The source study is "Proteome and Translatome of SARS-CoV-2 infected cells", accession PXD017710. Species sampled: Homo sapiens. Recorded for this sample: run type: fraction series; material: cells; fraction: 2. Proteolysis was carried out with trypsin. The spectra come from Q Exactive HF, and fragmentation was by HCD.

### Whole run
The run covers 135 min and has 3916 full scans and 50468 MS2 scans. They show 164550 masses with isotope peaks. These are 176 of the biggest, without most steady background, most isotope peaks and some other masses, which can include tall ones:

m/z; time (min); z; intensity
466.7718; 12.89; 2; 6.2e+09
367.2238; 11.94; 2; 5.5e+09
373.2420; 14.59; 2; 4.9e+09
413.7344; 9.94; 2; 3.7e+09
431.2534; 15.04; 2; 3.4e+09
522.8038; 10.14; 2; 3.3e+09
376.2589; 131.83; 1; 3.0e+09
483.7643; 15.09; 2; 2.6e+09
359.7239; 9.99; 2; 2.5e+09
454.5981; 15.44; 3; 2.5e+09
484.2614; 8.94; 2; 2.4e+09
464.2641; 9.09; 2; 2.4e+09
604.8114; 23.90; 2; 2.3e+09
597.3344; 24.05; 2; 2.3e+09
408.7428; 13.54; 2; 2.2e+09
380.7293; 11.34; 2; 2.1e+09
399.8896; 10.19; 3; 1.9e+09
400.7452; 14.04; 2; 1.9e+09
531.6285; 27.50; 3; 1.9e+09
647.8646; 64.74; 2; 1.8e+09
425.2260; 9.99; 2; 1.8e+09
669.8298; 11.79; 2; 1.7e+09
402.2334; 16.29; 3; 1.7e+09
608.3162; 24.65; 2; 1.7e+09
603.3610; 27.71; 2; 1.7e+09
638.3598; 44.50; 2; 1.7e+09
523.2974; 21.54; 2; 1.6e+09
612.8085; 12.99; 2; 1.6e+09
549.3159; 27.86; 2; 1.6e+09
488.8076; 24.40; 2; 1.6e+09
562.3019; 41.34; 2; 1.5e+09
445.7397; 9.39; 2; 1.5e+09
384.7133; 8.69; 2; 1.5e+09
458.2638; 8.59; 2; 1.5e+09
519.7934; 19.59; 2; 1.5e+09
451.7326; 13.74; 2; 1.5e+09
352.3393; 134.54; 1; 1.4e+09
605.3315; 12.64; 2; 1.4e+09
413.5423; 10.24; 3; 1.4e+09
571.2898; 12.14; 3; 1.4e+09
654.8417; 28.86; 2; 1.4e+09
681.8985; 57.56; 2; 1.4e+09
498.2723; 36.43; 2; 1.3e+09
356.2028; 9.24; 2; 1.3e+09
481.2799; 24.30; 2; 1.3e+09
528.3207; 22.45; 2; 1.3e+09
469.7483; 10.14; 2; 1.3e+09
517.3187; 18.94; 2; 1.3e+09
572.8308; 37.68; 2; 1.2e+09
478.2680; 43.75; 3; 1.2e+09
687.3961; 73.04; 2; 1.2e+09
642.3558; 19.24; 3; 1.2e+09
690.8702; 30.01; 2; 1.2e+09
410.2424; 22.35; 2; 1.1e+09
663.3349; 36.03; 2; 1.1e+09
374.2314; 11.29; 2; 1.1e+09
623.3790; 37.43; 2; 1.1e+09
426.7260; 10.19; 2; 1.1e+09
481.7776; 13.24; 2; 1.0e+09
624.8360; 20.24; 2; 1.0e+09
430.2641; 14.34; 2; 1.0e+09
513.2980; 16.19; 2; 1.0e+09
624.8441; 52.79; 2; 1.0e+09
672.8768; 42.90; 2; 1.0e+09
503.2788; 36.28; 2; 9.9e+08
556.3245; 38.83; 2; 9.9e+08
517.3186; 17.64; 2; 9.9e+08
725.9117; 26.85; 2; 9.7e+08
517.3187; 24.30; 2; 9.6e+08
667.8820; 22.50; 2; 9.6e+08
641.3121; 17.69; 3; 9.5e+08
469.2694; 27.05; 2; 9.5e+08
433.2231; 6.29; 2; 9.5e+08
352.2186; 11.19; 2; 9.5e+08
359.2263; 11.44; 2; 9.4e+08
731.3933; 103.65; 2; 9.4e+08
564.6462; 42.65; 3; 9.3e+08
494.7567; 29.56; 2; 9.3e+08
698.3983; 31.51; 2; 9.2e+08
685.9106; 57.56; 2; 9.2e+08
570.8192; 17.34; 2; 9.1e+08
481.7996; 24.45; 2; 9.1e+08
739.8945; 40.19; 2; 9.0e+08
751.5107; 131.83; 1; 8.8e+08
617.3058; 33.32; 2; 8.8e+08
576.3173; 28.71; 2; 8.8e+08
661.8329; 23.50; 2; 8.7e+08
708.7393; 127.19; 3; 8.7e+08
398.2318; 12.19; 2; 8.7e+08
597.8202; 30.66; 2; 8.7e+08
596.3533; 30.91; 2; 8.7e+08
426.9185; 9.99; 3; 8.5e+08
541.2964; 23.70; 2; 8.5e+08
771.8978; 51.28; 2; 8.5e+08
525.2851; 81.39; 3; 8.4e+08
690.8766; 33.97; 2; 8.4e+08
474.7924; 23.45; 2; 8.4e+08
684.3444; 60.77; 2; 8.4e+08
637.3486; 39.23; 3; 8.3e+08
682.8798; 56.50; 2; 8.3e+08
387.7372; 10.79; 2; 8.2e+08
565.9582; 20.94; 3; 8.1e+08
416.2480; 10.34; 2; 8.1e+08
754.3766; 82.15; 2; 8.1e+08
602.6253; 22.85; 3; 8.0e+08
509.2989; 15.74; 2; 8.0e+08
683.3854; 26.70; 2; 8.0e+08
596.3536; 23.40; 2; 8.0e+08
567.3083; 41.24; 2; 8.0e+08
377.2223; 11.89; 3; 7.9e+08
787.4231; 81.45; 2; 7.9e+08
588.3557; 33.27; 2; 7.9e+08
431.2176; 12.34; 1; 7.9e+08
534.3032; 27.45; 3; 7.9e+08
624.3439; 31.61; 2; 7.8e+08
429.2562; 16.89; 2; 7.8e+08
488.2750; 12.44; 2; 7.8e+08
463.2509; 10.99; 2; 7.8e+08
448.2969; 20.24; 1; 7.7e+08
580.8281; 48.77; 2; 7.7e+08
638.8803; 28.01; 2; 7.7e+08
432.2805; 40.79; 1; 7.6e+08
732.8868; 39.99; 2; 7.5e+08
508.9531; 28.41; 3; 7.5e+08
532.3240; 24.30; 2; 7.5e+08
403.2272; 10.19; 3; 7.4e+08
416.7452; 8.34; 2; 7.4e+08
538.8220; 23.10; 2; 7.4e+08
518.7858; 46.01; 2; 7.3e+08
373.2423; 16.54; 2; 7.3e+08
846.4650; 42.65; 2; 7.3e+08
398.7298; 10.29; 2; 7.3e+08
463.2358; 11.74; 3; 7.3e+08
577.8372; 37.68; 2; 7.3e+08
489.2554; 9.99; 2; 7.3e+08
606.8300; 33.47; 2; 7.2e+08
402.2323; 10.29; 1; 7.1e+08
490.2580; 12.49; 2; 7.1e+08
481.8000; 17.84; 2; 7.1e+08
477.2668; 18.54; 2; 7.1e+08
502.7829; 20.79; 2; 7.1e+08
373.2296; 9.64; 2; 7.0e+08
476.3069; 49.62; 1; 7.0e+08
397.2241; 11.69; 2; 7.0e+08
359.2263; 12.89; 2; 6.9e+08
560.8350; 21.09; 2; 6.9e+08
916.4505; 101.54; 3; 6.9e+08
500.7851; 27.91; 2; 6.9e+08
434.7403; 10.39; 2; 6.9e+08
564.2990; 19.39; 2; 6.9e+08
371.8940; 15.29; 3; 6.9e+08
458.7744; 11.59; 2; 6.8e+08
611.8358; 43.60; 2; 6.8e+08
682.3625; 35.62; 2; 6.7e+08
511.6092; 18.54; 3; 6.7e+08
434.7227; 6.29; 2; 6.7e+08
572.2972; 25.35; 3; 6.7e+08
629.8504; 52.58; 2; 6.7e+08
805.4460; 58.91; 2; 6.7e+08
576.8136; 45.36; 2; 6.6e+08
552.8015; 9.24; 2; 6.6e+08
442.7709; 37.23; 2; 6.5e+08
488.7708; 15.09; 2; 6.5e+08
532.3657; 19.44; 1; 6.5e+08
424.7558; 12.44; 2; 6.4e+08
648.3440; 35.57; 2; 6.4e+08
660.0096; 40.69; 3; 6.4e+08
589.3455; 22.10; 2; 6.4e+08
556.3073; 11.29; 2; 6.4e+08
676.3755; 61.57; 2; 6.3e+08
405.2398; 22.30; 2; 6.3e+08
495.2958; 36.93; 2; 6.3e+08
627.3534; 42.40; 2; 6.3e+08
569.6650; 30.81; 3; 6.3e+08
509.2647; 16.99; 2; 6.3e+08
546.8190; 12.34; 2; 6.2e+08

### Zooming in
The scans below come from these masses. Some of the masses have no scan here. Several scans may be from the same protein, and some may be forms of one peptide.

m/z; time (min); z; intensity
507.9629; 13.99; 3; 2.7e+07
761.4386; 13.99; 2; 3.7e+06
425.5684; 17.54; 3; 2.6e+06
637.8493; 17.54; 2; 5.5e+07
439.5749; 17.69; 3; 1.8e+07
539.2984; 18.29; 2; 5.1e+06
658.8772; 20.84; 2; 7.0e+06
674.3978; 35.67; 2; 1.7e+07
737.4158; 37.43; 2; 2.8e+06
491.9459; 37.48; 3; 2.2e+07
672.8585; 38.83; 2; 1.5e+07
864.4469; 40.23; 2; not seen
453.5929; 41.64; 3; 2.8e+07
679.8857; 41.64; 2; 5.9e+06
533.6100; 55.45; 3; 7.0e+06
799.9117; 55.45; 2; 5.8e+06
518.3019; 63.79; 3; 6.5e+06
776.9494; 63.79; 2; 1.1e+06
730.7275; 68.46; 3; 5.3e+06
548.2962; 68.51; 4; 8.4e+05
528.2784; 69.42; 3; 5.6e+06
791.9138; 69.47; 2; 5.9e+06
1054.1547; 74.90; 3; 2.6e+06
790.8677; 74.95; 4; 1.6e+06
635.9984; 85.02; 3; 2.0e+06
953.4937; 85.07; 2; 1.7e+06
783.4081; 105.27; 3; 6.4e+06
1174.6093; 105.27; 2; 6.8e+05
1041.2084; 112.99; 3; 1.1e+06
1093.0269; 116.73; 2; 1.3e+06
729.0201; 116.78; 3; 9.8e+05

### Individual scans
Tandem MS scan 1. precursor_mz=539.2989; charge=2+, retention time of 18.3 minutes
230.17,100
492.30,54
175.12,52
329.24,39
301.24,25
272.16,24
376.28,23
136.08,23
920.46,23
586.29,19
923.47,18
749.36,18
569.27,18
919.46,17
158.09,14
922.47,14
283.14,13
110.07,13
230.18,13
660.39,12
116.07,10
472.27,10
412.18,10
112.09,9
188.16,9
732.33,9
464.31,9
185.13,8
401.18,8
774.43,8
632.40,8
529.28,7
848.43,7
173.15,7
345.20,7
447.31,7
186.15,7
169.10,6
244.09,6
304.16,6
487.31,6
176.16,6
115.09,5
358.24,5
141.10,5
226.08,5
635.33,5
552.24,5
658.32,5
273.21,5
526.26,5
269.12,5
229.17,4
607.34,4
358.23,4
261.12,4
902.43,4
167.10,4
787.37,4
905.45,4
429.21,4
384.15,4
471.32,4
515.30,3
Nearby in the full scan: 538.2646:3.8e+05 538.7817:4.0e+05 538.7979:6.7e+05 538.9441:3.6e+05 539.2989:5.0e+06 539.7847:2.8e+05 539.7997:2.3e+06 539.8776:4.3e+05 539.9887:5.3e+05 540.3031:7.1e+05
Fragment ions: y1 +R at 175.12; y2 +E at 304.16; y5 +PAN at 586.29; y6 +Y at 749.36; b1 +[TMT6plex]-V at 329.24; b2 +Y at 492.30; b4 +PA at 660.39; b5 +N at 774.43; y1-NH3 at 158.09; y3-NH3 at 401.18; y5-NH3 at 569.27; y6-NH3 at 732.33; a1 at 301.24; a2 at 464.31; a4 at 632.40; internal-PAN at 283.14; internal-PANE at 412.18; R-NH3 immonium at 112.09; Y immonium at 136.08; intact tag at 230.17
Top candidate: [TMT6plex]-VYPANER 0.99
Source protein: Rab GTPase-activating protein 1-like (RABGAP1L, Q5R372)

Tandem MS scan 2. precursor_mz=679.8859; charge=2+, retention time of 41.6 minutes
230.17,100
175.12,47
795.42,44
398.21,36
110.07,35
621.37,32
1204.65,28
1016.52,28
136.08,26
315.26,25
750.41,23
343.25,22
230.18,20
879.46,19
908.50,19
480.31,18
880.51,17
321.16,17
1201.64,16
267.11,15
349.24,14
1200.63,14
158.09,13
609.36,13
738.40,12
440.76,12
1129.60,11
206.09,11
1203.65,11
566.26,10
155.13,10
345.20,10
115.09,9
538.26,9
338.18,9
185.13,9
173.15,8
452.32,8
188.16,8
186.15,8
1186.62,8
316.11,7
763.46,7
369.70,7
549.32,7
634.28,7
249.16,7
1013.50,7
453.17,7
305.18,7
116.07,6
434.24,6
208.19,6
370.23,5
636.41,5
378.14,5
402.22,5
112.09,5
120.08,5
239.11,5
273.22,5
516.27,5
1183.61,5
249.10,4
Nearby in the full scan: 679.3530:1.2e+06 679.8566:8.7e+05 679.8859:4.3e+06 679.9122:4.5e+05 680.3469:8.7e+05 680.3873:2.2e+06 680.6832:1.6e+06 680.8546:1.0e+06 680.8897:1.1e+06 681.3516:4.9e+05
Fragment ions: y1 +R at 175.12; y2 +Y at 338.18; y5 +GII at 621.37; y6 +E at 750.41; y7 +E at 879.46; y8 +H at 1016.52; b1 +[TMT6plex]-L at 343.25; b2 +H at 480.31; b3 +E at 609.36; b4 +E at 738.40; b4++ at 369.70; b5 +G at 795.42; b5++ at 398.21; b6 +I at 908.50; y1-NH3 at 158.09; y2-NH3 at 321.16; y3-NH3 at 434.24; a1 at 315.26; a2 at 452.32; a6 at 880.51; internal-HE-CO at 239.11; internal-HE-H2O at 249.10; internal-HE at 267.11; internal-EEG at 316.11; internal-HEEG at 453.17; H immonium at 110.07; R-NH3 immonium at 112.09; Y immonium at 136.08; intact tag at 230.17
Top candidate: [TMT6plex]-LHEEGIIYR 0.99
Source protein: Valine--tRNA ligase (VARS1, P26640)

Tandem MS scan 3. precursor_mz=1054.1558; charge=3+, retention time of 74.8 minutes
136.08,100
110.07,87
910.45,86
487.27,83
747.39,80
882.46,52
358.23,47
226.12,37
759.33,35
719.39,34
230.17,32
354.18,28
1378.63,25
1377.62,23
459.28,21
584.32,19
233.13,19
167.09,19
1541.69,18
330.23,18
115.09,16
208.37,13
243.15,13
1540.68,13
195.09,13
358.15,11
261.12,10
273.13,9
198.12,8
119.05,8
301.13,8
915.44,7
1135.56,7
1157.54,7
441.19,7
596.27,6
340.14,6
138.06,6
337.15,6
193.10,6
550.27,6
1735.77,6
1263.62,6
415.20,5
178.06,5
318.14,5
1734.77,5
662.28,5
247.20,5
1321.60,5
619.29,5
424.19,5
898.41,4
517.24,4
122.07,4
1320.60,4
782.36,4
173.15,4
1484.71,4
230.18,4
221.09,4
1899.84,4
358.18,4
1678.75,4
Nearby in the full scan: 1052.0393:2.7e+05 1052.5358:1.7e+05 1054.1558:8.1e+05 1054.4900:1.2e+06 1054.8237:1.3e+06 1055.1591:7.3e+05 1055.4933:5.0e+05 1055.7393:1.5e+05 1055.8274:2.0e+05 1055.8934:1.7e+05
Fragment ions: y5 at 662.28; y6 +P at 759.33; y7 +R at 915.44; y9 +NQ at 1157.54; y10 +Y at 1320.60; y11 +G at 1377.62; y12 +Y at 1540.68; y14 +GH at 1734.77; b1 +[TMT6plex]-Q at 358.23; b2 +E at 487.27; b3 +P at 584.32; b4 +Y at 747.39; b5 +Y at 910.45; b7 +PQ at 1135.56; b8 +Q at 1263.62; y7-NH3 at 898.41; a1 at 330.23; a2 at 459.28; a4 at 719.39; a5 at 882.46; internal-GH-CO at 167.09; internal-YG-CO at 193.10; internal-GH at 195.09; internal-PQ-CO at 198.12; internal-YG at 221.09; internal-PQ at 226.12; internal-PY-CO at 233.13; internal-PY at 261.12; internal-HY-CO at 273.13; internal-HY at 301.13; internal-PYG at 318.14; internal-PQQ at 354.18; internal-YGH at 358.15; internal-PPY at 358.18; internal-PPYG at 415.20; internal-PYY at 424.19; internal-YPQQ at 517.24; H immonium at 110.07; Y immonium at 136.08; intact tag at 230.17; y10 iso1 at 1321.60; y11 iso1 at 1378.63; y12 iso1 at 1541.69; y14 iso1 at 1735.77
Top candidate: [TMT6plex]-QEPYYPQQYGHYGYNQRPPYGYY 0.99
Source protein: RNA guanine-N7 methyltransferase activating subunit (RAMAC, Q9BTL3) (or a close relative)

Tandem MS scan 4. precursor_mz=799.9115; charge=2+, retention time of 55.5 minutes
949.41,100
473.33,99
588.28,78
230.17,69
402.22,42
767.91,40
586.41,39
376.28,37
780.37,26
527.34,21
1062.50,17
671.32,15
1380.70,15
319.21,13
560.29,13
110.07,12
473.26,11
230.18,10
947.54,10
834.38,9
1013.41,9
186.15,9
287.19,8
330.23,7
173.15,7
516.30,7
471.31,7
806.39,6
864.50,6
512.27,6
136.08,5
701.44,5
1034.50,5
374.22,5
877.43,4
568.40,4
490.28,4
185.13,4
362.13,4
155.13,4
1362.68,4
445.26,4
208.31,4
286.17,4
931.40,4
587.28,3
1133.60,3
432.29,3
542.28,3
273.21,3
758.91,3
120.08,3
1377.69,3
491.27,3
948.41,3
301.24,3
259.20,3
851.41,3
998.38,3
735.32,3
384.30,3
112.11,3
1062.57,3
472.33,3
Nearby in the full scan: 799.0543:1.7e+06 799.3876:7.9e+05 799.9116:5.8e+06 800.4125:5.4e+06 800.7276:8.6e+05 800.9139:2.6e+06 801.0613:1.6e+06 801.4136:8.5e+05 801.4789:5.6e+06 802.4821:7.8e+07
Fragment ions: y1 +K[TMT6plex] at 376.28; y2 +P at 473.33; y3 +L at 586.41; y4 +D at 701.44; y5 +Y at 864.50; b1 +[TMT6plex]-G at 287.19; b2 +D at 402.22; b3 +A at 473.26; b4 +D at 588.28; b5 +M[Oxidation] at 735.32; b7 +YD at 1013.41; y3-H2O at 568.40; y6-CH4SO at 947.54; y7-CH4SO at 1062.57; y8-CH4SO at 1133.60; b5-CH4SO at 671.32; b6-CH4SO at 834.38; b7-CH4SO at 949.41; b8-CH4SO at 1062.50; a1 at 259.20; a2 at 374.22; a3 at 445.26; a4 at 560.29; p-CH4SO++ at 767.91; Y immonium at 136.08; intact tag at 230.17
Top candidate: [TMT6plex]-GDADM[Oxidation]YDLPK[TMT6plex] 0.99
Source protein: Emerin (EMD, P50402)

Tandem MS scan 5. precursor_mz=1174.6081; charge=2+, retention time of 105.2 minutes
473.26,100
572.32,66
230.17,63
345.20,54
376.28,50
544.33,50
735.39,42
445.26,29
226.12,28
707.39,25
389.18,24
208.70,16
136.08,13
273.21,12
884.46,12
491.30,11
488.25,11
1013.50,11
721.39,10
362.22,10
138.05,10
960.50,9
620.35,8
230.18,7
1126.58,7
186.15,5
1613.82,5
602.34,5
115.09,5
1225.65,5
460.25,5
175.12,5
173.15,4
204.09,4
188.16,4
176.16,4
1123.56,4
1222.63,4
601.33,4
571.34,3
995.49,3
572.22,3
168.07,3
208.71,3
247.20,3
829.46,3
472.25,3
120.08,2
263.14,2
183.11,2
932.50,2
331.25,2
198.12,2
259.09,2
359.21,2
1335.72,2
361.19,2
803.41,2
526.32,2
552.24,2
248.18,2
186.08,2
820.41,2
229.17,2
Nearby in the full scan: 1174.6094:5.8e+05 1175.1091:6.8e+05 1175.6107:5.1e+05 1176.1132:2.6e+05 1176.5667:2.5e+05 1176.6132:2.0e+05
Fragment ions: y1 +K[TMT6plex] at 376.28; y2 +D at 491.30; y3 +E at 620.35; y4 +T at 721.39; y5 +Y at 884.46; y6 +E at 1013.50; y7 +I at 1126.58; y8 +V at 1225.65; y11 +PQY at 1613.82; b1 +[TMT6plex]-D at 345.20; b2 +Q at 473.26; b3 +V at 572.32; b4 +Y at 735.39; b6 +PQ at 960.50; b7 +Y at 1123.56; b8 +V at 1222.63; b9 +I at 1335.72; y3-H2O at 602.34; y6-H2O at 995.49; a2 at 445.26; a3 at 544.33; a4 at 707.39; a6 at 932.50; internal-PQ-CO at 198.12; internal-PQ at 226.12; internal-VY at 263.14; internal-YPQ at 389.18; internal-QVYP at 488.25; internal-YPQY at 552.24; internal-PQYVI at 601.33; Y immonium at 136.08; intact tag at 230.17
Top candidate: [TMT6plex]-DQVYPQYVIEYTEDK[TMT6plex] 0.99
Source protein: Zinc finger CCCH-type antiviral protein 1 (ZC3HAV1, Q7Z2W4)

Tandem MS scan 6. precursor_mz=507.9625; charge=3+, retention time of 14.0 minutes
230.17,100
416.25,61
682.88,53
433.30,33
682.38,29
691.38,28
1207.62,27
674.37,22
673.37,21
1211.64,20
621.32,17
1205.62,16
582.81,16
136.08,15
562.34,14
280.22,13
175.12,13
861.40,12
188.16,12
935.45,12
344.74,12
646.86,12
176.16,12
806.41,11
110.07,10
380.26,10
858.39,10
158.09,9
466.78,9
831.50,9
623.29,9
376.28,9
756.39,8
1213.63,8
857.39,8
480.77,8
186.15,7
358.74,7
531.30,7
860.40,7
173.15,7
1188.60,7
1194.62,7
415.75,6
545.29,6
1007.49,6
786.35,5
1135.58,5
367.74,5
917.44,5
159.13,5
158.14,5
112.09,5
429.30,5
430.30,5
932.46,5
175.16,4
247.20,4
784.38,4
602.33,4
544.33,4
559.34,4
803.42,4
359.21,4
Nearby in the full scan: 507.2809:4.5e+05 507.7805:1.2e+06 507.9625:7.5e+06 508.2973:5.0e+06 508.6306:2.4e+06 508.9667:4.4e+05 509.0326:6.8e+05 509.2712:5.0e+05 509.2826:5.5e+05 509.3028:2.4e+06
Fragment ions: y1 +K[TMT6plex] at 376.28; y2 +G at 433.30; y3 +E at 562.34; y4 +E at 691.38; y5 +D at 806.41; y6 +E at 935.45; b2++ +[TMT6plex]-K[TMT6plex]E at 358.74; b3 +D at 831.50; b3++ at 416.25; b4++ +E at 480.77; b5++ +E at 545.29; y3-H2O at 544.33; y4-H2O at 673.37; y6-H2O at 917.44; intact tag at 230.17
Top candidate: [TMT6plex]-K[TMT6plex]EDEEGK[TMT6plex] 0.99
Source protein: Translocation protein SEC62 (SEC62, Q99442)

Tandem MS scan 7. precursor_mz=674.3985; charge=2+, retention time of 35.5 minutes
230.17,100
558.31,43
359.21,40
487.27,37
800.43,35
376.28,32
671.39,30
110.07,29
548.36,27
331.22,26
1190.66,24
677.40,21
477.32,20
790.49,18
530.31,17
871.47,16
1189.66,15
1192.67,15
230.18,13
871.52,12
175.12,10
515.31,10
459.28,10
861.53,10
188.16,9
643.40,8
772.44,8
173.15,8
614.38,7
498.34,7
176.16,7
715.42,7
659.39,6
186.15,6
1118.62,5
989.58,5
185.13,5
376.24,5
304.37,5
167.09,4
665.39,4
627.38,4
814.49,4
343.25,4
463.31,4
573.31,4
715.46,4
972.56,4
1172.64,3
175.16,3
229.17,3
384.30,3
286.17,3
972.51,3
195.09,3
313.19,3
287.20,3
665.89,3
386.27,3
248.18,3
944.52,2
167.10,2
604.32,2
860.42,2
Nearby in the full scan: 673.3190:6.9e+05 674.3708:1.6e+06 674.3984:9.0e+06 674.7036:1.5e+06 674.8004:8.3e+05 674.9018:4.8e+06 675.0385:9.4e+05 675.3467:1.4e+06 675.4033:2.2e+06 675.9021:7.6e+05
Fragment ions: y1 +K[TMT6plex] at 376.28; y2 +T at 477.32; y3 +A at 548.36; y4 +E at 677.40; y5 +L at 790.49; y6 +A at 861.53; y7 +Q at 989.58; b1 +[TMT6plex]-E at 359.21; b2 +Q at 487.27; b3 +A at 558.31; b4 +L at 671.39; b5 +E at 800.43; b6 +A at 871.47; b7 +T at 972.51; y4-H2O at 659.39; y7-NH3 at 972.56; a1 at 331.22; a2 at 459.28; a3 at 530.31; a4 at 643.40; a5 at 772.44; a7 at 944.52; p-H2O++ at 665.39; p-NH3++ at 665.89; internal-AL at 185.13; internal-QAL at 313.19; intact tag at 230.17
Top candidate: [TMT6plex]-EQALEATK[TMT6plex] 0.99
Source protein: Rhotekin (RTKN, Q9BST9)

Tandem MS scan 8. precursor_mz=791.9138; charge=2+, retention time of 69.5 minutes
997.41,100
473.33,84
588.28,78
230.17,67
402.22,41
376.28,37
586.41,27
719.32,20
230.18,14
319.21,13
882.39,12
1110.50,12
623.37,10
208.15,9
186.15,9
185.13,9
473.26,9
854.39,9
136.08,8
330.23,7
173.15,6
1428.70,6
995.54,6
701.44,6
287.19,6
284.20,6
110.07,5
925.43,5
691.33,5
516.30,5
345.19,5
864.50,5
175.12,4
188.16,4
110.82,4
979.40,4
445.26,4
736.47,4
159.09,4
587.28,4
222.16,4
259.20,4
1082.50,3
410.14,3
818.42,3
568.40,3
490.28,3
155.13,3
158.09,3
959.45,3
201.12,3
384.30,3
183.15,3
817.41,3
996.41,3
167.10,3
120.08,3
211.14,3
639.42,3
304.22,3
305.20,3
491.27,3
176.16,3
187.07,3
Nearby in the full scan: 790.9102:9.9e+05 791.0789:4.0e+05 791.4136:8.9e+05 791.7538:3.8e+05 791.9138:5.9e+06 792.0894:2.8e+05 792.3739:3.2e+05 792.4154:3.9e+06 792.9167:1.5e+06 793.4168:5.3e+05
Compared with scan 4, this peptide measures about 16.00 Da lighter. Recurring here: scan 4's b2, b3, b4, y1, y2, y3, y4 and y5. Shifted by that mass: that scan's b5 to 719.32, b7 to 997.41.
Fragment ions: y1 +K[TMT6plex] at 376.28; y2 +P at 473.33; y3 +L at 586.41; y4 +D at 701.44; y5 +Y at 864.50; y6 +M at 995.54; b1 +[TMT6plex]-G at 287.19; b2 +D at 402.22; b3 +A at 473.26; b4 +D at 588.28; b5 +M at 719.32; b6 +Y at 882.39; b7 +D at 997.41; b8 +L at 1110.50; y3-H2O at 568.40; b7-H2O at 979.40; a1 at 259.20; a3 at 445.26; a5 at 691.33; a6 at 854.39; a8 at 1082.50; internal-LP-CO at 183.15; internal-DA at 187.07; internal-LP at 211.14; internal-DMY at 410.14; Y immonium at 136.08; intact tag at 230.17
Top candidate: [TMT6plex]-GDADMYDLPK[TMT6plex] 0.99
Source protein: Emerin (EMD, P50402)

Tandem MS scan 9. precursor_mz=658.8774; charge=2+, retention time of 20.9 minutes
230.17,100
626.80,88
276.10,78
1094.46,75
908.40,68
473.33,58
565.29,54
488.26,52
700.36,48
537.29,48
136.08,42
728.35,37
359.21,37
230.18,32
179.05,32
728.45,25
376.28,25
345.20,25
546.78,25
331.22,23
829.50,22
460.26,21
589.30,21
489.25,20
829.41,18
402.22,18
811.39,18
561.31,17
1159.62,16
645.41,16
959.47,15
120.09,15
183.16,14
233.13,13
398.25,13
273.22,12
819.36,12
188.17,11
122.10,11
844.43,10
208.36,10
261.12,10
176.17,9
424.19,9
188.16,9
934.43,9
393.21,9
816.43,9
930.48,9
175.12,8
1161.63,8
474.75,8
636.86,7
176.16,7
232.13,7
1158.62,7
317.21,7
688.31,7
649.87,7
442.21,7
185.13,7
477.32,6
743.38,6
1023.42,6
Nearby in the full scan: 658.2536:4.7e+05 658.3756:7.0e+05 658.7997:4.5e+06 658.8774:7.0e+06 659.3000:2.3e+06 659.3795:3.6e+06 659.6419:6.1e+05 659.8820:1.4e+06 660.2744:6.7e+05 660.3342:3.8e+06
Fragment ions: y1 +K[TMT6plex] at 376.28; y2 +P at 473.33; y5 +PGT at 728.45; y6 +T at 829.50; b1 +[TMT6plex]-E at 359.21; b2 +E at 488.26; b3 +T at 589.30; b5 +PG at 743.38; b6 +T at 844.43; a1 at 331.22; a2 at 460.26; a3 at 561.31; a6 at 816.43; p-H2O++ at 649.87; intact tag at 230.17
Top candidate: [TMT6plex]-EETPGTPK[TMT6plex] 0.99
Source protein: Translocation protein SEC62 (SEC62, Q99442)

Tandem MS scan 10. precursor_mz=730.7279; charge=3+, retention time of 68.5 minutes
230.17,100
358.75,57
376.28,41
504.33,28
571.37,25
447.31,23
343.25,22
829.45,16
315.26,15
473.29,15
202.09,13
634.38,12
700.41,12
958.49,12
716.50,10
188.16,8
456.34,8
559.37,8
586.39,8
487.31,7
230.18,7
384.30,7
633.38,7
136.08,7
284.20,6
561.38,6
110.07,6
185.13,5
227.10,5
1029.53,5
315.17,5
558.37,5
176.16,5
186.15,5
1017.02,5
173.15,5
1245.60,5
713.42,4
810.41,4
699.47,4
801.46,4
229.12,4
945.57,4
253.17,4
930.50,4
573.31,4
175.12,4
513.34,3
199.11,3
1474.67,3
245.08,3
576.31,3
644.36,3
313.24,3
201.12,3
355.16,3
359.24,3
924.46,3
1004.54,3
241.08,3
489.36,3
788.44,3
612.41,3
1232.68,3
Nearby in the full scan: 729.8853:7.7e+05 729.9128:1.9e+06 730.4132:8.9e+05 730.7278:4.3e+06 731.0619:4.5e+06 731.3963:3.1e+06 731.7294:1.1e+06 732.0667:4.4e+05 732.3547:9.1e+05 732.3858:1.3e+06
Fragment ions: y1 +K[TMT6plex] at 376.28; y2 +A at 447.31; y4 +LR at 716.50; y4++ at 358.75; y6 +ND at 945.57; y6++ at 473.29; y9 +ATD at 1232.68; y12++ +EEE at 810.41; y14++ +LD at 924.46; b1 +[TMT6plex]-L at 343.25; b2 +L at 456.34; b3 +D at 571.37; b4 +E at 700.41; b5 +E at 829.45; b6 +E at 958.49; b7 +A at 1029.53; b9 +TD at 1245.60; b11 +ND at 1474.67; y3-NH3 at 586.39; y4-NH3 at 699.47; a1 at 315.26; a5 at 801.46; a6 at 930.50; internal-LD-CO at 201.12; internal-LD at 229.12; internal-DE at 245.08; intact tag at 230.17
Top candidate: [TMT6plex]-LLDEEEATDNDLRAK[TMT6plex] 0.99
Source protein: Programmed cell death 6-interacting protein (PDCD6IP, Q8WUM4)

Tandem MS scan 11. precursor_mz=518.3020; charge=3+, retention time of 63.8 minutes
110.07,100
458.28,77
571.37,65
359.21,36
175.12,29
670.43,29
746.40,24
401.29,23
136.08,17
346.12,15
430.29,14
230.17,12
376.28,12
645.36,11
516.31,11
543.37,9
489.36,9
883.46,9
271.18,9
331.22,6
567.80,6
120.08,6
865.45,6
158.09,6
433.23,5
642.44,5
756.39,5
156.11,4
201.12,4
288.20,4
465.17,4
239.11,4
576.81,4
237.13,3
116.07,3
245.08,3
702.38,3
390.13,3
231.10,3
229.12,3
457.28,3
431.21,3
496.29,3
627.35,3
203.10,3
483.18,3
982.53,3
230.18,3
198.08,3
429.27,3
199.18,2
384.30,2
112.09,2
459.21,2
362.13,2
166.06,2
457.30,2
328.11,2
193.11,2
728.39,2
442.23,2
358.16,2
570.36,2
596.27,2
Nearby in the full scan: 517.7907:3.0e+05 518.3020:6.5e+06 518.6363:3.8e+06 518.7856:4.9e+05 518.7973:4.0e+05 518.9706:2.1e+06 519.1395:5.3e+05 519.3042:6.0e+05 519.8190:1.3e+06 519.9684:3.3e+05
Fragment ions: y1 +R at 175.12; y2 +I at 288.20; y3 +I at 401.29; y4 +D at 516.31; y5 +E at 645.36; y6 +T at 746.40; y7 +H at 883.46; y7++ at 442.23; y8 +V at 982.53; b1 +[TMT6plex]-E at 359.21; b2 +V at 458.28; b3 +I at 571.37; b4 +V at 670.43; b8++ at 576.81; y1-NH3 at 158.09; y2-NH3 at 271.18; y5-H2O at 627.35; y6-H2O at 728.39; y7-H2O at 865.45; y7-H2O++ at 433.23; b8-H2O++ at 567.80; a1 at 331.22; a2 at 430.29; a3 at 543.37; a4 at 642.44; internal-DI-CO at 201.12; internal-TE-CO at 203.10; internal-DI at 229.12; internal-TE at 231.10; internal-VH at 237.13; internal-HT at 239.11; internal-ED at 245.08; internal-TED-H2O at 328.11; internal-TED at 346.12; internal-EDI at 358.16; internal-TEDI at 459.21; internal-HTED at 483.18; H immonium at 110.07; R-NH3 immonium at 112.09; intact tag at 230.17
Top candidate: [TMT6plex]-EVIVHTEDIIR 0.99
Source protein: Exocyst complex component 6 (EXOC6, Q8TAG9)

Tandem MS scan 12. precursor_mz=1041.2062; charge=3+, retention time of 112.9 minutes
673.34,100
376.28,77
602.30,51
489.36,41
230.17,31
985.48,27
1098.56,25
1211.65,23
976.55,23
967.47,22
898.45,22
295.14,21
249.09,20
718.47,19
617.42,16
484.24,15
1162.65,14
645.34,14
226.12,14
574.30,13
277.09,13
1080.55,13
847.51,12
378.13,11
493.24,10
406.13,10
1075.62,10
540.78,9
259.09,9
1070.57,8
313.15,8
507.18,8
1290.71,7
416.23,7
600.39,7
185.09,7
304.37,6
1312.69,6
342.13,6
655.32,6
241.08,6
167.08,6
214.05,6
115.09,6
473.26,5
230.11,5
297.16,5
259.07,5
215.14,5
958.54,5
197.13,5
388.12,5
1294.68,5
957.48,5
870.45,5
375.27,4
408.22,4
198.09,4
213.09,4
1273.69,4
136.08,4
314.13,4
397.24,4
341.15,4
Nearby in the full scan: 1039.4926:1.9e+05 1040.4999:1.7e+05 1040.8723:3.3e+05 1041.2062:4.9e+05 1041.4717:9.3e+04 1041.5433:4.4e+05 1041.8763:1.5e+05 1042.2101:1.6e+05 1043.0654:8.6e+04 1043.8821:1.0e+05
Fragment ions: y1 +K[TMT6plex] at 376.28; y2 +I at 489.36; y3 +Q at 617.42; y4 +T at 718.47; y5 +E at 847.51; y6 +E at 976.55; y7 +V at 1075.62; y8 +S at 1162.65; y9 +Q at 1290.71; b2 +[TMT6plex]-GE at 416.23; b3 +G at 473.26; b4 +E at 602.30; b5 +A at 673.34; b7 +PQ at 898.45; b8 +S at 985.48; b9 +L at 1098.56; b10 +L at 1211.65; b11 +T at 1312.69; y3-NH3 at 600.39; y6-H2O at 958.54; y9-NH3 at 1273.69; b5-H2O at 655.32; b8-H2O at 967.47; b9-H2O at 1080.55; b11-H2O at 1294.68; a4 at 574.30; a5 at 645.34; a7 at 870.45; a8 at 957.48; a9 at 1070.57; internal-LT-H2O at 197.13; internal-LT at 215.14; internal-PQ at 226.12; internal-TQ at 230.11; internal-EE-H2O at 241.08; internal-TM[Oxidation] at 249.09; internal-M[Oxidation]E-H2O at 259.07; internal-EE at 259.09; internal-M[Oxidation]E at 277.09; internal-PQS-H2O at 295.14; internal-APQ at 297.16; internal-PQS at 313.15; internal-TM[Oxidation]E at 378.13; internal-M[Oxidation]EE-H2O at 388.12; internal-M[Oxidation]EE at 406.13; internal-TM[Oxidation]EE at 507.18; intact tag at 230.17
Top candidate: [TMT6plex]-GEGEAPQSLLTM[Oxidation]EEIQSVEETQIK[TMT6plex] as its M+1 isotope 0.99
Source protein: Beta-adrenergic receptor kinase 1 (GRK2, P25098)

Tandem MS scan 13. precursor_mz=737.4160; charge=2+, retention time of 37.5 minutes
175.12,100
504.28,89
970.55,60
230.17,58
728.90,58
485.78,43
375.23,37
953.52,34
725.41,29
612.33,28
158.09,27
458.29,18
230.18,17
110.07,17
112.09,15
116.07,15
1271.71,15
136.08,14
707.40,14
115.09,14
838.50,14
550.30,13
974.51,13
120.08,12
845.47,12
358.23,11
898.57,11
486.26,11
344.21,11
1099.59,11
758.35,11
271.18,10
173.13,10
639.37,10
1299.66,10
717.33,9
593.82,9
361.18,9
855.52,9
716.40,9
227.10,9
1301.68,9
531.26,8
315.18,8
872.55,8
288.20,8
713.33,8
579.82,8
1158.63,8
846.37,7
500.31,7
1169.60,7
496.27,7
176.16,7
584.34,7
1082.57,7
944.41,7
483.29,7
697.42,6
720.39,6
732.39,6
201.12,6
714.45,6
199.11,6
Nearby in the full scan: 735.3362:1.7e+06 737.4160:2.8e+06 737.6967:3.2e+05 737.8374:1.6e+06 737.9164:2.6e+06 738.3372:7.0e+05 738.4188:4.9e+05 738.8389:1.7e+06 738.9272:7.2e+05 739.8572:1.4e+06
Fragment ions: y1 +R at 175.12; y2 +L at 288.20; y3 +S at 375.23; y4 +E at 504.28; y6 +LD at 732.39; y7 +I at 845.47; y8 +E at 974.51; b1 +[TMT6plex]-N at 344.21; b2 +R at 500.31; b5 +EIL at 855.52; b6 +D at 970.55; b6++ at 485.78; b7 +E at 1099.59; b7++ at 550.30; b8++ +S at 593.82; y1-NH3 at 158.09; y2-NH3 at 271.18; y4-H2O at 486.26; b2-NH3 at 483.29; b3-NH3 at 612.33; b4-NH3 at 725.41; b5-NH3 at 838.50; b6-NH3 at 953.52; b7-NH3 at 1082.57; b8-NH3 at 1169.60; p-NH3++ at 728.90; internal-SL-CO at 173.13; internal-SL at 201.12; R-NH3 immonium at 112.09; intact tag at 230.17
Top candidate: [TMT6plex]-NREILDESLR 0.99
Source protein: Programmed cell death 6-interacting protein (PDCD6IP, Q8WUM4)

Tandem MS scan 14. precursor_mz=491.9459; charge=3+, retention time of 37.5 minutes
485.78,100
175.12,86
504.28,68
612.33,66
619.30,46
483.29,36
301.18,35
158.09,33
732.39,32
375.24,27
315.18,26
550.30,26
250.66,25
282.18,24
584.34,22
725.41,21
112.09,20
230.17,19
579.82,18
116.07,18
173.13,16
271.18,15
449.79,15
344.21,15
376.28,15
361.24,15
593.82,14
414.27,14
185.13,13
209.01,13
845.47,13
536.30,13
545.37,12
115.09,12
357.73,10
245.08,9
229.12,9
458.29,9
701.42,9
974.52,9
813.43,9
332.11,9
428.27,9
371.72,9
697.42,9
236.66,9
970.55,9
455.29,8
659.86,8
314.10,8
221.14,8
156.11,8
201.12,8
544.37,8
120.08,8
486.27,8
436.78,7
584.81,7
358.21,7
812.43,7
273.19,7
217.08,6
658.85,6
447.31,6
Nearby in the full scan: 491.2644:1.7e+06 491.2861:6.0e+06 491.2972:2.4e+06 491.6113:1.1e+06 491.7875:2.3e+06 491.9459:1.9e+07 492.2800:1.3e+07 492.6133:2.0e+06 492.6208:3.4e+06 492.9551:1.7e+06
The same neutral mass as scan 13, in a different charge state and at about the same time. Recurring here: that scan's b7++, b8++, y1, y3, y4, y6, y7 and y8.
Fragment ions: y1 +R at 175.12; y3 +SL at 375.24; y4 +E at 504.28; y5 +D at 619.30; y6 +L at 732.39; y7 +I at 845.47; y8 +E at 974.52; b1 +[TMT6plex]-N at 344.21; b2++ +R at 250.66; b3++ +E at 315.18; b4++ +I at 371.72; b5++ +L at 428.27; b6 +D at 970.55; b6++ at 485.78; b7++ +E at 550.30; b8++ +S at 593.82; y1-NH3 at 158.09; y2-NH3 at 271.18; y3-NH3 at 358.21; b2-NH3 at 483.29; b3-NH3 at 612.33; b4-NH3 at 725.41; b8-H2O++ at 584.81; p-NH3+++ at 486.27; internal-SL-CO at 173.13; internal-SL at 201.12; internal-ES at 217.08; internal-LD at 229.12; internal-DE at 245.08; internal-DES-H2O at 314.10; internal-DES at 332.11; R-NH3 immonium at 112.09; intact tag at 230.17
Top candidate: [TMT6plex]-NREILDESLR 0.99
Source protein: Programmed cell death 6-interacting protein (PDCD6IP, Q8WUM4)

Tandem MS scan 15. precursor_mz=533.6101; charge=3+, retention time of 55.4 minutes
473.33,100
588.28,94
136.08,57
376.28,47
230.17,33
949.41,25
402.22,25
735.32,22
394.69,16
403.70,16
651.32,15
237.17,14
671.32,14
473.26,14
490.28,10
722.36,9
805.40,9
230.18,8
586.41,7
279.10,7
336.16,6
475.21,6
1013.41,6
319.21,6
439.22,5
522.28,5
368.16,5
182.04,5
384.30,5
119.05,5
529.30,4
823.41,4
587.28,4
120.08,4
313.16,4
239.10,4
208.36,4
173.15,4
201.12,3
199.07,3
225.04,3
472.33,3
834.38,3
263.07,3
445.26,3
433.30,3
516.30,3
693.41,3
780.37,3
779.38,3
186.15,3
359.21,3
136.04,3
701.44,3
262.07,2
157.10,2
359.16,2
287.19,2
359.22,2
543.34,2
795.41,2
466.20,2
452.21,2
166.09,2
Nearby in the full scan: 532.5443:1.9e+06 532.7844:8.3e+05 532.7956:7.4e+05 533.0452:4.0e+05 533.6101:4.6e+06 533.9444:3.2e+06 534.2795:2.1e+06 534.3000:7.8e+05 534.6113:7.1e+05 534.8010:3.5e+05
Same neutral mass as scan 4, in a different charge state and at about the same time. The peaks in common include that scan's b3, b4, b5, b7, y1, y2, y3 and y4.
Fragment ions: y1 +K[TMT6plex] at 376.28; y2 +P at 473.33; y2++ at 237.17; y3 +L at 586.41; y4 +D at 701.44; b1 +[TMT6plex]-G at 287.19; b2 +D at 402.22; b3 +A at 473.26; b4 +D at 588.28; b5 +M[Oxidation] at 735.32; b7 +YD at 1013.41; b5-CH4SO at 671.32; b6-CH4SO at 834.38; b7-CH4SO at 949.41; a3 at 445.26; internal-DM[Oxidation] at 263.07; internal-YD at 279.10; Y immonium at 136.08; intact tag at 230.17
Top candidate: [TMT6plex]-GDADM[Oxidation]YDLPK[TMT6plex] 0.99
Source protein: Emerin (EMD, P50402)

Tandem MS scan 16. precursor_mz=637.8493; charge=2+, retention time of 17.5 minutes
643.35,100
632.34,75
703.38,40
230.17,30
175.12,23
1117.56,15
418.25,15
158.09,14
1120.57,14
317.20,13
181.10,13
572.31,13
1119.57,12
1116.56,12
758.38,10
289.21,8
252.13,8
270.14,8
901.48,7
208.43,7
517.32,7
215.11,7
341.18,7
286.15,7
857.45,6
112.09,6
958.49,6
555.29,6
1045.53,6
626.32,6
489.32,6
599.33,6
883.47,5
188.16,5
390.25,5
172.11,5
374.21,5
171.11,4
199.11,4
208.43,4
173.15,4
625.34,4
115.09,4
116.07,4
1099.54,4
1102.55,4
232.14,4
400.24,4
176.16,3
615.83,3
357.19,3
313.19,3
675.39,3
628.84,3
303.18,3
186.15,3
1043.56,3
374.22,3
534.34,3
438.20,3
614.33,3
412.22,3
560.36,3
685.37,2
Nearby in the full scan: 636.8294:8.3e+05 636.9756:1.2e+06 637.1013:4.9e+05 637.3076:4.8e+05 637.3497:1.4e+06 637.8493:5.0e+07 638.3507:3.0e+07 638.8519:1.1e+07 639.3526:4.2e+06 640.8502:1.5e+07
Fragment ions: y1 +R at 175.12; y2 +G at 232.14; y3 +A at 303.18; y4 +A at 374.21; y6 +PT at 572.31; y7 +A at 643.35; y8 +D at 758.38; y9 +V at 857.45; y10 +T at 958.49; b1 +[TMT6plex]-S at 317.20; b2 +T at 418.25; b3 +V at 517.32; b4 +D at 632.34; b5 +A at 703.38; b7 +PT at 901.48; b9 +AA at 1043.56; y1-NH3 at 158.09; y2-NH3 at 215.11; y3-NH3 at 286.15; y4-NH3 at 357.19; y6-NH3 at 555.29; y7-H2O at 625.34; y7-NH3 at 626.32; b2-H2O at 400.24; b4-H2O at 614.33; b5-H2O at 685.37; b7-H2O at 883.47; a1 at 289.21; a2 at 390.25; a3 at 489.32; a5 at 675.39; p-H2O++ at 628.84; internal-PT-CO at 171.11; internal-PT-H2O at 181.10; internal-PT at 199.11; internal-APT-H2O at 252.13; internal-APT at 270.14; internal-APTA at 341.18; R-NH3 immonium at 112.09; intact tag at 230.17
Top candidate: [TMT6plex]-STVDAPTAAGR 0.99
Source protein: T-complex protein 1 subunit eta (CCT7, Q99832)

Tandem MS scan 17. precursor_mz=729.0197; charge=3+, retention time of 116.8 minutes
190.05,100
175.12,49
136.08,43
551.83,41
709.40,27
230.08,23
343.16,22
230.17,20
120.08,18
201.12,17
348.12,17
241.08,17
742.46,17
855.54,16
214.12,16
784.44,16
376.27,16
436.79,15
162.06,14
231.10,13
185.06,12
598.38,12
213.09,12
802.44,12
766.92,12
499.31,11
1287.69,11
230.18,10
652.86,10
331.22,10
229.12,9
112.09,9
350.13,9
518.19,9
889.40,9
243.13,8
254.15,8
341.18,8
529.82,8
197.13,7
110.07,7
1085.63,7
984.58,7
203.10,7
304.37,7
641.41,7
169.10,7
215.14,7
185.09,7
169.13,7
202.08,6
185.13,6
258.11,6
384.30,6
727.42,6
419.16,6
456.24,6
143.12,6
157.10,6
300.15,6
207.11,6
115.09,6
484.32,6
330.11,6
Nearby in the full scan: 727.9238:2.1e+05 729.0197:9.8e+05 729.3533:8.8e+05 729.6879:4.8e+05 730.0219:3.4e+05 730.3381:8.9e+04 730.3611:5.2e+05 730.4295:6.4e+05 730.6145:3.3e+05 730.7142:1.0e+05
Fragment ions: y1 +R at 175.12; y2 +R at 331.22; y7++ at 436.79; y9++ +TE at 551.83; y11++ +SD at 652.86; y12++ +L at 709.40; y13++ +D at 766.92; y14++ +A at 802.44; b1 +[Acetyl]-M[Oxidation] at 190.05; y5-NH3 at 641.41; y6-NH3 at 742.46; y7-NH3 at 855.54; y8-NH3 at 984.58; y9-NH3 at 1085.63; y11-NH3 at 1287.69; b2-CH4SO at 241.08; b4-CH4SO at 518.19; a1 at 162.06; internal-TT-H2O at 185.09; internal-LT-H2O at 197.13; internal-LS at 201.12; internal-DN-CO at 202.08; internal-TT at 203.10; internal-TE-H2O at 213.09; internal-LT at 215.14; internal-DL at 229.12; internal-DN at 230.08; internal-TE at 231.10; internal-EL at 243.13; internal-ADL at 300.15; internal-YAD at 350.13; internal-TLLR at 484.32; R-NH3 immonium at 112.09; Y immonium at 136.08
Top candidate: [Acetyl]-M[Oxidation]DNYADLSDTELTTLLRR 0.99
Source protein: Emerin (EMD, P50402)

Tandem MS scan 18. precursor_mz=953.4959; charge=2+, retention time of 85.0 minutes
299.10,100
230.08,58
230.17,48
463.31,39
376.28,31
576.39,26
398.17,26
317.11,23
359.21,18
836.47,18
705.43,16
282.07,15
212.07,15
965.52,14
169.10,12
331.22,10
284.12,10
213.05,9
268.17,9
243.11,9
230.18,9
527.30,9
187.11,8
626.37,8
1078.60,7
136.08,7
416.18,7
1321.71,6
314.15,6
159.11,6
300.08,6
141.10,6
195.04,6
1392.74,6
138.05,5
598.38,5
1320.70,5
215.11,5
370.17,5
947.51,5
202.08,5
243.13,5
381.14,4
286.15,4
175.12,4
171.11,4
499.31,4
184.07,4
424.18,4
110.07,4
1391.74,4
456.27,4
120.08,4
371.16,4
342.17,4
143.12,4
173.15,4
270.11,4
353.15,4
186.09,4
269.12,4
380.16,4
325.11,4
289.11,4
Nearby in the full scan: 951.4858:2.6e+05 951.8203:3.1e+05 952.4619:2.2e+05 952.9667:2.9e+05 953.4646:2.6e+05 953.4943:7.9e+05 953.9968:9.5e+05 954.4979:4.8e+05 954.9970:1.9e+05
Fragment ions: y1 +K[TMT6plex] at 376.28; y2 +S at 463.31; y3 +L at 576.39; y4 +E at 705.43; y5 +M at 836.47; y6 +E at 965.52; y7 +I at 1078.60; y11 at 1320.70; y12 +A at 1391.74; b2 +ND at 230.08; b3 +S at 317.11; b4 +V at 416.18; y6-H2O at 947.51; b2-H2O at 212.07; b2-NH3 at 213.05; b3-H2O at 299.10; b3-NH3 at 300.08; b4-H2O at 398.17; a2 at 202.08; a3 at 289.11; internal-VA-CO at 143.12; internal-SV-CO at 159.11; internal-SV-H2O at 169.10; internal-VA at 171.11; internal-AGG at 186.09; internal-SV at 187.11; internal-AGGG at 243.11; internal-IE at 243.13; intact tag at 230.17; y11 iso1 at 1321.71; y12 iso1 at 1392.74
Top candidate: NDSVVAGGGAIEMELSK[TMT6plex] 0.99
Source protein: T-complex protein 1 subunit eta (CCT7, Q99832)

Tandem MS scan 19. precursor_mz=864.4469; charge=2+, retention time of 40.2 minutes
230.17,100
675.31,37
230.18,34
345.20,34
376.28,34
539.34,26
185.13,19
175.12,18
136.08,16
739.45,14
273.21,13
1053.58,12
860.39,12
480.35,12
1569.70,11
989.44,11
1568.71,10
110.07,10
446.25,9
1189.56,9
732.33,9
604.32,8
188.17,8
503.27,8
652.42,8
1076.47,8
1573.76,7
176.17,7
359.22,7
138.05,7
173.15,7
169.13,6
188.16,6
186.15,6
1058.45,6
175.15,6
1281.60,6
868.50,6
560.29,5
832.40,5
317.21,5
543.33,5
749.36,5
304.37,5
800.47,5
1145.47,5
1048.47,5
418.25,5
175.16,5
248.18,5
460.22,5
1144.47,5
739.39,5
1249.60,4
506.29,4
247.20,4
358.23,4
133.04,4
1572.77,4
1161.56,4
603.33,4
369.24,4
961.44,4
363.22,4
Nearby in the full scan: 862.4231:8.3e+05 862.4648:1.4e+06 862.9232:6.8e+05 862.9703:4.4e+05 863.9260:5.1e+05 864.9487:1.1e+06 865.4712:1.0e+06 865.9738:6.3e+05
Fragment ions: y1 +K[TMT6plex] at 376.28; y2 +Y at 539.34; y3 +L at 652.42; y4 +S at 739.45; y5 +E at 868.50; y7 +GQ at 1053.58; b1 +[TMT6plex]-D at 345.20; b2 +T at 446.25; b3 +G at 503.27; b4 +G at 560.29; b5 +D at 675.31; b6 +G at 732.33; b7 +Q at 860.39; b8 +E at 989.44; b9 +S at 1076.47; b10 +L at 1189.56; b9-H2O at 1058.45; a2 at 418.25; a7 at 832.40; a8 at 961.44; a9 at 1048.47; a10 at 1161.56; Y immonium at 136.08; intact tag at 230.17
Top candidate: [TMT6plex]-DTGGDGQESLYK[TMT6plex] 0.99
Source protein: Rab GTPase-activating protein 1-like (RABGAP1L, Q5R372)

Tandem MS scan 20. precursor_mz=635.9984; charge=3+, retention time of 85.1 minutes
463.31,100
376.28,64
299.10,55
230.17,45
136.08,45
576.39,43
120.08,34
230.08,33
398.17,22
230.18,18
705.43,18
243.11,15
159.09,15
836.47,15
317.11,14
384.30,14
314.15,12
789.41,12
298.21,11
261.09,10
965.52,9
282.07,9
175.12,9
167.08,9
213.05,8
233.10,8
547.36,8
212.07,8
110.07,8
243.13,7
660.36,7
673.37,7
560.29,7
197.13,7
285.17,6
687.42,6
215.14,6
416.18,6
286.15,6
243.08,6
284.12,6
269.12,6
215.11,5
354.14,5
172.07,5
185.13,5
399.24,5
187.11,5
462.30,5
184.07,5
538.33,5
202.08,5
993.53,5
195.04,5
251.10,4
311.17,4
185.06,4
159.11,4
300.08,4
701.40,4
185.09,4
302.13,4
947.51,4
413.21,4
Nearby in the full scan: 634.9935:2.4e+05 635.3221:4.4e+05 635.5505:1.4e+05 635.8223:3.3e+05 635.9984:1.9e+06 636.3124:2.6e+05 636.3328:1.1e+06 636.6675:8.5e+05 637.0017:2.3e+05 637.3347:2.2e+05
The same neutral mass as scan 18, in a different charge state and at about the same time. Recurring here: that scan's b3, b4, y1, y2, y3, y4, y5 and y6.
Fragment ions: y1 +K[TMT6plex] at 376.28; y2 +S at 463.31; y3 +L at 576.39; y4 +E at 705.43; y5 +M at 836.47; y6 +E at 965.52; b2 +ND at 230.08; b3 +S at 317.11; b4 +V at 416.18; y4-H2O at 687.42; y6-H2O at 947.51; b2-H2O at 212.07; b2-NH3 at 213.05; b3-H2O at 299.10; b3-NH3 at 300.08; b4-H2O at 398.17; a2 at 202.08; internal-SV-CO at 159.11; internal-GGG at 172.07; internal-AI at 185.13; internal-SV at 187.11; internal-IE-CO at 215.14; internal-EM-CO at 233.10; internal-EM-H2O at 243.08; internal-AGGG at 243.11; internal-IE at 243.13; internal-EM at 261.09; internal-DSV-H2O at 284.12; internal-DSV at 302.13; intact tag at 230.17
Top candidate: NDSVVAGGGAIEMELSK[TMT6plex] 0.99
Source protein: T-complex protein 1 subunit eta (CCT7, Q99832)

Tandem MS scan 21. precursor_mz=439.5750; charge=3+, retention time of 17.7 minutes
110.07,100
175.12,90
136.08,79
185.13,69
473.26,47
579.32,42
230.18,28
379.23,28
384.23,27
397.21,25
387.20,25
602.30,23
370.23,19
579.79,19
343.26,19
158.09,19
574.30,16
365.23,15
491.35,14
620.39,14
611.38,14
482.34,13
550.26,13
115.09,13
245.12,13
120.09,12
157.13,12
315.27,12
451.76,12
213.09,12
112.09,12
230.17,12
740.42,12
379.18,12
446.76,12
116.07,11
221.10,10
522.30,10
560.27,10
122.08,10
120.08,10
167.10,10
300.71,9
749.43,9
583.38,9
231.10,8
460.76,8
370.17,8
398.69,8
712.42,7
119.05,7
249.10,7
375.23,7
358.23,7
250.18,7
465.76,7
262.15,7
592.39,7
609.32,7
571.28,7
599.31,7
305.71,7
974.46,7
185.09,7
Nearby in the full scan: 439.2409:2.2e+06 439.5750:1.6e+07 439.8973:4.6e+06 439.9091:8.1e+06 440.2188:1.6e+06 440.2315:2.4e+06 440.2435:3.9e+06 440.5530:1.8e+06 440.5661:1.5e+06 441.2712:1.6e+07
Fragment ions: no assignments
Top candidate: no confident match

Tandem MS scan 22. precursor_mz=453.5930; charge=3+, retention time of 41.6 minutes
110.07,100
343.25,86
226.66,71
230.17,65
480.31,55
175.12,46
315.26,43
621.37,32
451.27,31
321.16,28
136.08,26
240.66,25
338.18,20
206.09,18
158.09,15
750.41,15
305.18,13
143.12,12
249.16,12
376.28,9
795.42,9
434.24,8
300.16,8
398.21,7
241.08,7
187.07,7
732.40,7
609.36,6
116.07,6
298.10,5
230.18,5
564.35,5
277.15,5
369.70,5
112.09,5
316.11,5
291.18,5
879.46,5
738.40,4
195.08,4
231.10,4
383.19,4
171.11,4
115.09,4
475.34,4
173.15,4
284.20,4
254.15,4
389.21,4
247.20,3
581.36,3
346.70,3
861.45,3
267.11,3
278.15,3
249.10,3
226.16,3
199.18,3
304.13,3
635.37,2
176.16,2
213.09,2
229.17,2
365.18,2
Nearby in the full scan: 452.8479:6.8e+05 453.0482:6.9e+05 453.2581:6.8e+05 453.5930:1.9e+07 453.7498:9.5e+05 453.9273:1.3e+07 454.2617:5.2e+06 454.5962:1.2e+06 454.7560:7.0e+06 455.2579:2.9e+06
The same neutral mass as scan 2, in a different charge state and at about the same time. Recurring here: that scan's b4++, b5, b5++, y1, y2, y5, y6 and y7.
Fragment ions: y1 +R at 175.12; y2 +Y at 338.18; y3 +I at 451.27; y4 +I at 564.35; y5 +G at 621.37; y6 +E at 750.41; y7 +E at 879.46; b1 +[TMT6plex]-L at 343.25; b2 +H at 480.31; b2++ at 240.66; b3 +E at 609.36; b3++ at 305.18; b4 +E at 738.40; b4++ at 369.70; b5 +G at 795.42; b5++ at 398.21; y1-NH3 at 158.09; y2-NH3 at 321.16; y3-NH3 at 434.24; y6-H2O at 732.40; y7-H2O at 861.45; b5-H2O++ at 389.21; a1 at 315.26; a3 at 581.36; internal-GI-CO at 143.12; internal-GI at 171.11; internal-EG at 187.07; internal-HE-H2O at 249.10; internal-IY-CO at 249.16; internal-HE at 267.11; internal-IY at 277.15; internal-GII at 284.20; internal-EEG-H2O at 298.10; internal-EGI at 300.16; internal-EEG at 316.11; H immonium at 110.07; R-NH3 immonium at 112.09; Y immonium at 136.08; intact tag at 230.17
Top candidate: [TMT6plex]-LHEEGIIYR 0.99
Source protein: Valine--tRNA ligase (VARS1, P26640)

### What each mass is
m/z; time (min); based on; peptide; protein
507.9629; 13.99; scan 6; [TMT6plex]-K[TMT6plex]EDEEGK[TMT6plex]; SEC62
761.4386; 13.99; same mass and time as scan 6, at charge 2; [TMT6plex]-K[TMT6plex]EDEEGK[TMT6plex]; SEC62
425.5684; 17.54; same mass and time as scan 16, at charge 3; [TMT6plex]-STVDAPTAAGR; CCT7
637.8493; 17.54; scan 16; [TMT6plex]-STVDAPTAAGR; CCT7
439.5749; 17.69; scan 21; no label; -
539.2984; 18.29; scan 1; [TMT6plex]-VYPANER; RABGAP1L
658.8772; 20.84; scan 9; [TMT6plex]-EETPGTPK[TMT6plex]; SEC62
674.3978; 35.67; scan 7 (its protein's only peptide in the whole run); [TMT6plex]-EQALEATK[TMT6plex]; RTKN (rests on one peptide)
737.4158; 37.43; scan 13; [TMT6plex]-NREILDESLR; PDCD6IP
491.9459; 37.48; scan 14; [TMT6plex]-NREILDESLR; PDCD6IP
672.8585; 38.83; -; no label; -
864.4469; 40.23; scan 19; [TMT6plex]-DTGGDGQESLYK[TMT6plex]; RABGAP1L
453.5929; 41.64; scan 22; [TMT6plex]-LHEEGIIYR; VARS1
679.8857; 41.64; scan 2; [TMT6plex]-LHEEGIIYR; VARS1
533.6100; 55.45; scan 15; [TMT6plex]-GDADM[Oxidation]YDLPK[TMT6plex]; EMD
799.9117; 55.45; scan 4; [TMT6plex]-GDADM[Oxidation]YDLPK[TMT6plex]; EMD
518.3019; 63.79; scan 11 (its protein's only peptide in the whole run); [TMT6plex]-EVIVHTEDIIR; EXOC6 (rests on one peptide)
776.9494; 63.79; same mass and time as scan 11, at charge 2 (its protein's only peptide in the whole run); [TMT6plex]-EVIVHTEDIIR; EXOC6 (rests on one peptide)
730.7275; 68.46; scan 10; [TMT6plex]-LLDEEEATDNDLRAK[TMT6plex]; PDCD6IP
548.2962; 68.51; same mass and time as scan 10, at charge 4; [TMT6plex]-LLDEEEATDNDLRAK[TMT6plex]; PDCD6IP
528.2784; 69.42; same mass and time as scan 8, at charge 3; [TMT6plex]-GDADMYDLPK[TMT6plex]; EMD
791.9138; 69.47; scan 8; [TMT6plex]-GDADMYDLPK[TMT6plex]; EMD
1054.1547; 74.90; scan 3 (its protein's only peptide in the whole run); [TMT6plex]-QEPYYPQQYGHYGYNQRPPYGYY; RAMAC (or a close relative) (rests on one peptide)
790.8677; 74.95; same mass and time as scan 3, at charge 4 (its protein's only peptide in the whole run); [TMT6plex]-QEPYYPQQYGHYGYNQRPPYGYY; RAMAC (or a close relative) (rests on one peptide)
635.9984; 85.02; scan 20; NDSVVAGGGAIEMELSK[TMT6plex]; CCT7
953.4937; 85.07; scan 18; NDSVVAGGGAIEMELSK[TMT6plex]; CCT7
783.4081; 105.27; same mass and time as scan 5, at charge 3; [TMT6plex]-DQVYPQYVIEYTEDK[TMT6plex]; ZC3HAV1
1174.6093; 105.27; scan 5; [TMT6plex]-DQVYPQYVIEYTEDK[TMT6plex]; ZC3HAV1
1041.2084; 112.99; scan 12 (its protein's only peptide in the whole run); [TMT6plex]-GEGEAPQSLLTM[Oxidation]EEIQSVEETQIK[TMT6plex] as its M+1 isotope; GRK2 (rests on one peptide)
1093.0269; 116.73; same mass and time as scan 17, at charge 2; [Acetyl]-M[Oxidation]DNYADLSDTELTTLLRR; EMD
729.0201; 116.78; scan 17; [Acetyl]-M[Oxidation]DNYADLSDTELTTLLRR; EMD

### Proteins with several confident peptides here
- Scans 1 and 19: 2 peptides of Rab GTPase-activating protein 1-like (RABGAP1L, Q5R372). These scans cover residues 416-422 and 594-605 of its 815 residues.
- Scans 4, 8, 15 and 17: 2 peptides of Emerin (EMD, P50402). These scans cover residues 1-18 and 69-78 of its 254 residues.
- Scans 6 and 9: 2 peptides of Translocation protein SEC62 (SEC62, Q99442). These scans cover residues 153-160 and 318-324 of its 399 residues.
- Scans 10, 13 and 14: 2 peptides of Programmed cell death 6-interacting protein (PDCD6IP, Q8WUM4). These scans cover residues 447-471 of its 868 residues.
- Scans 16, 18 and 20: 2 peptides of T-complex protein 1 subunit eta (CCT7, Q99832). These scans cover residues 402-418 and 525-535 of its 543 residues.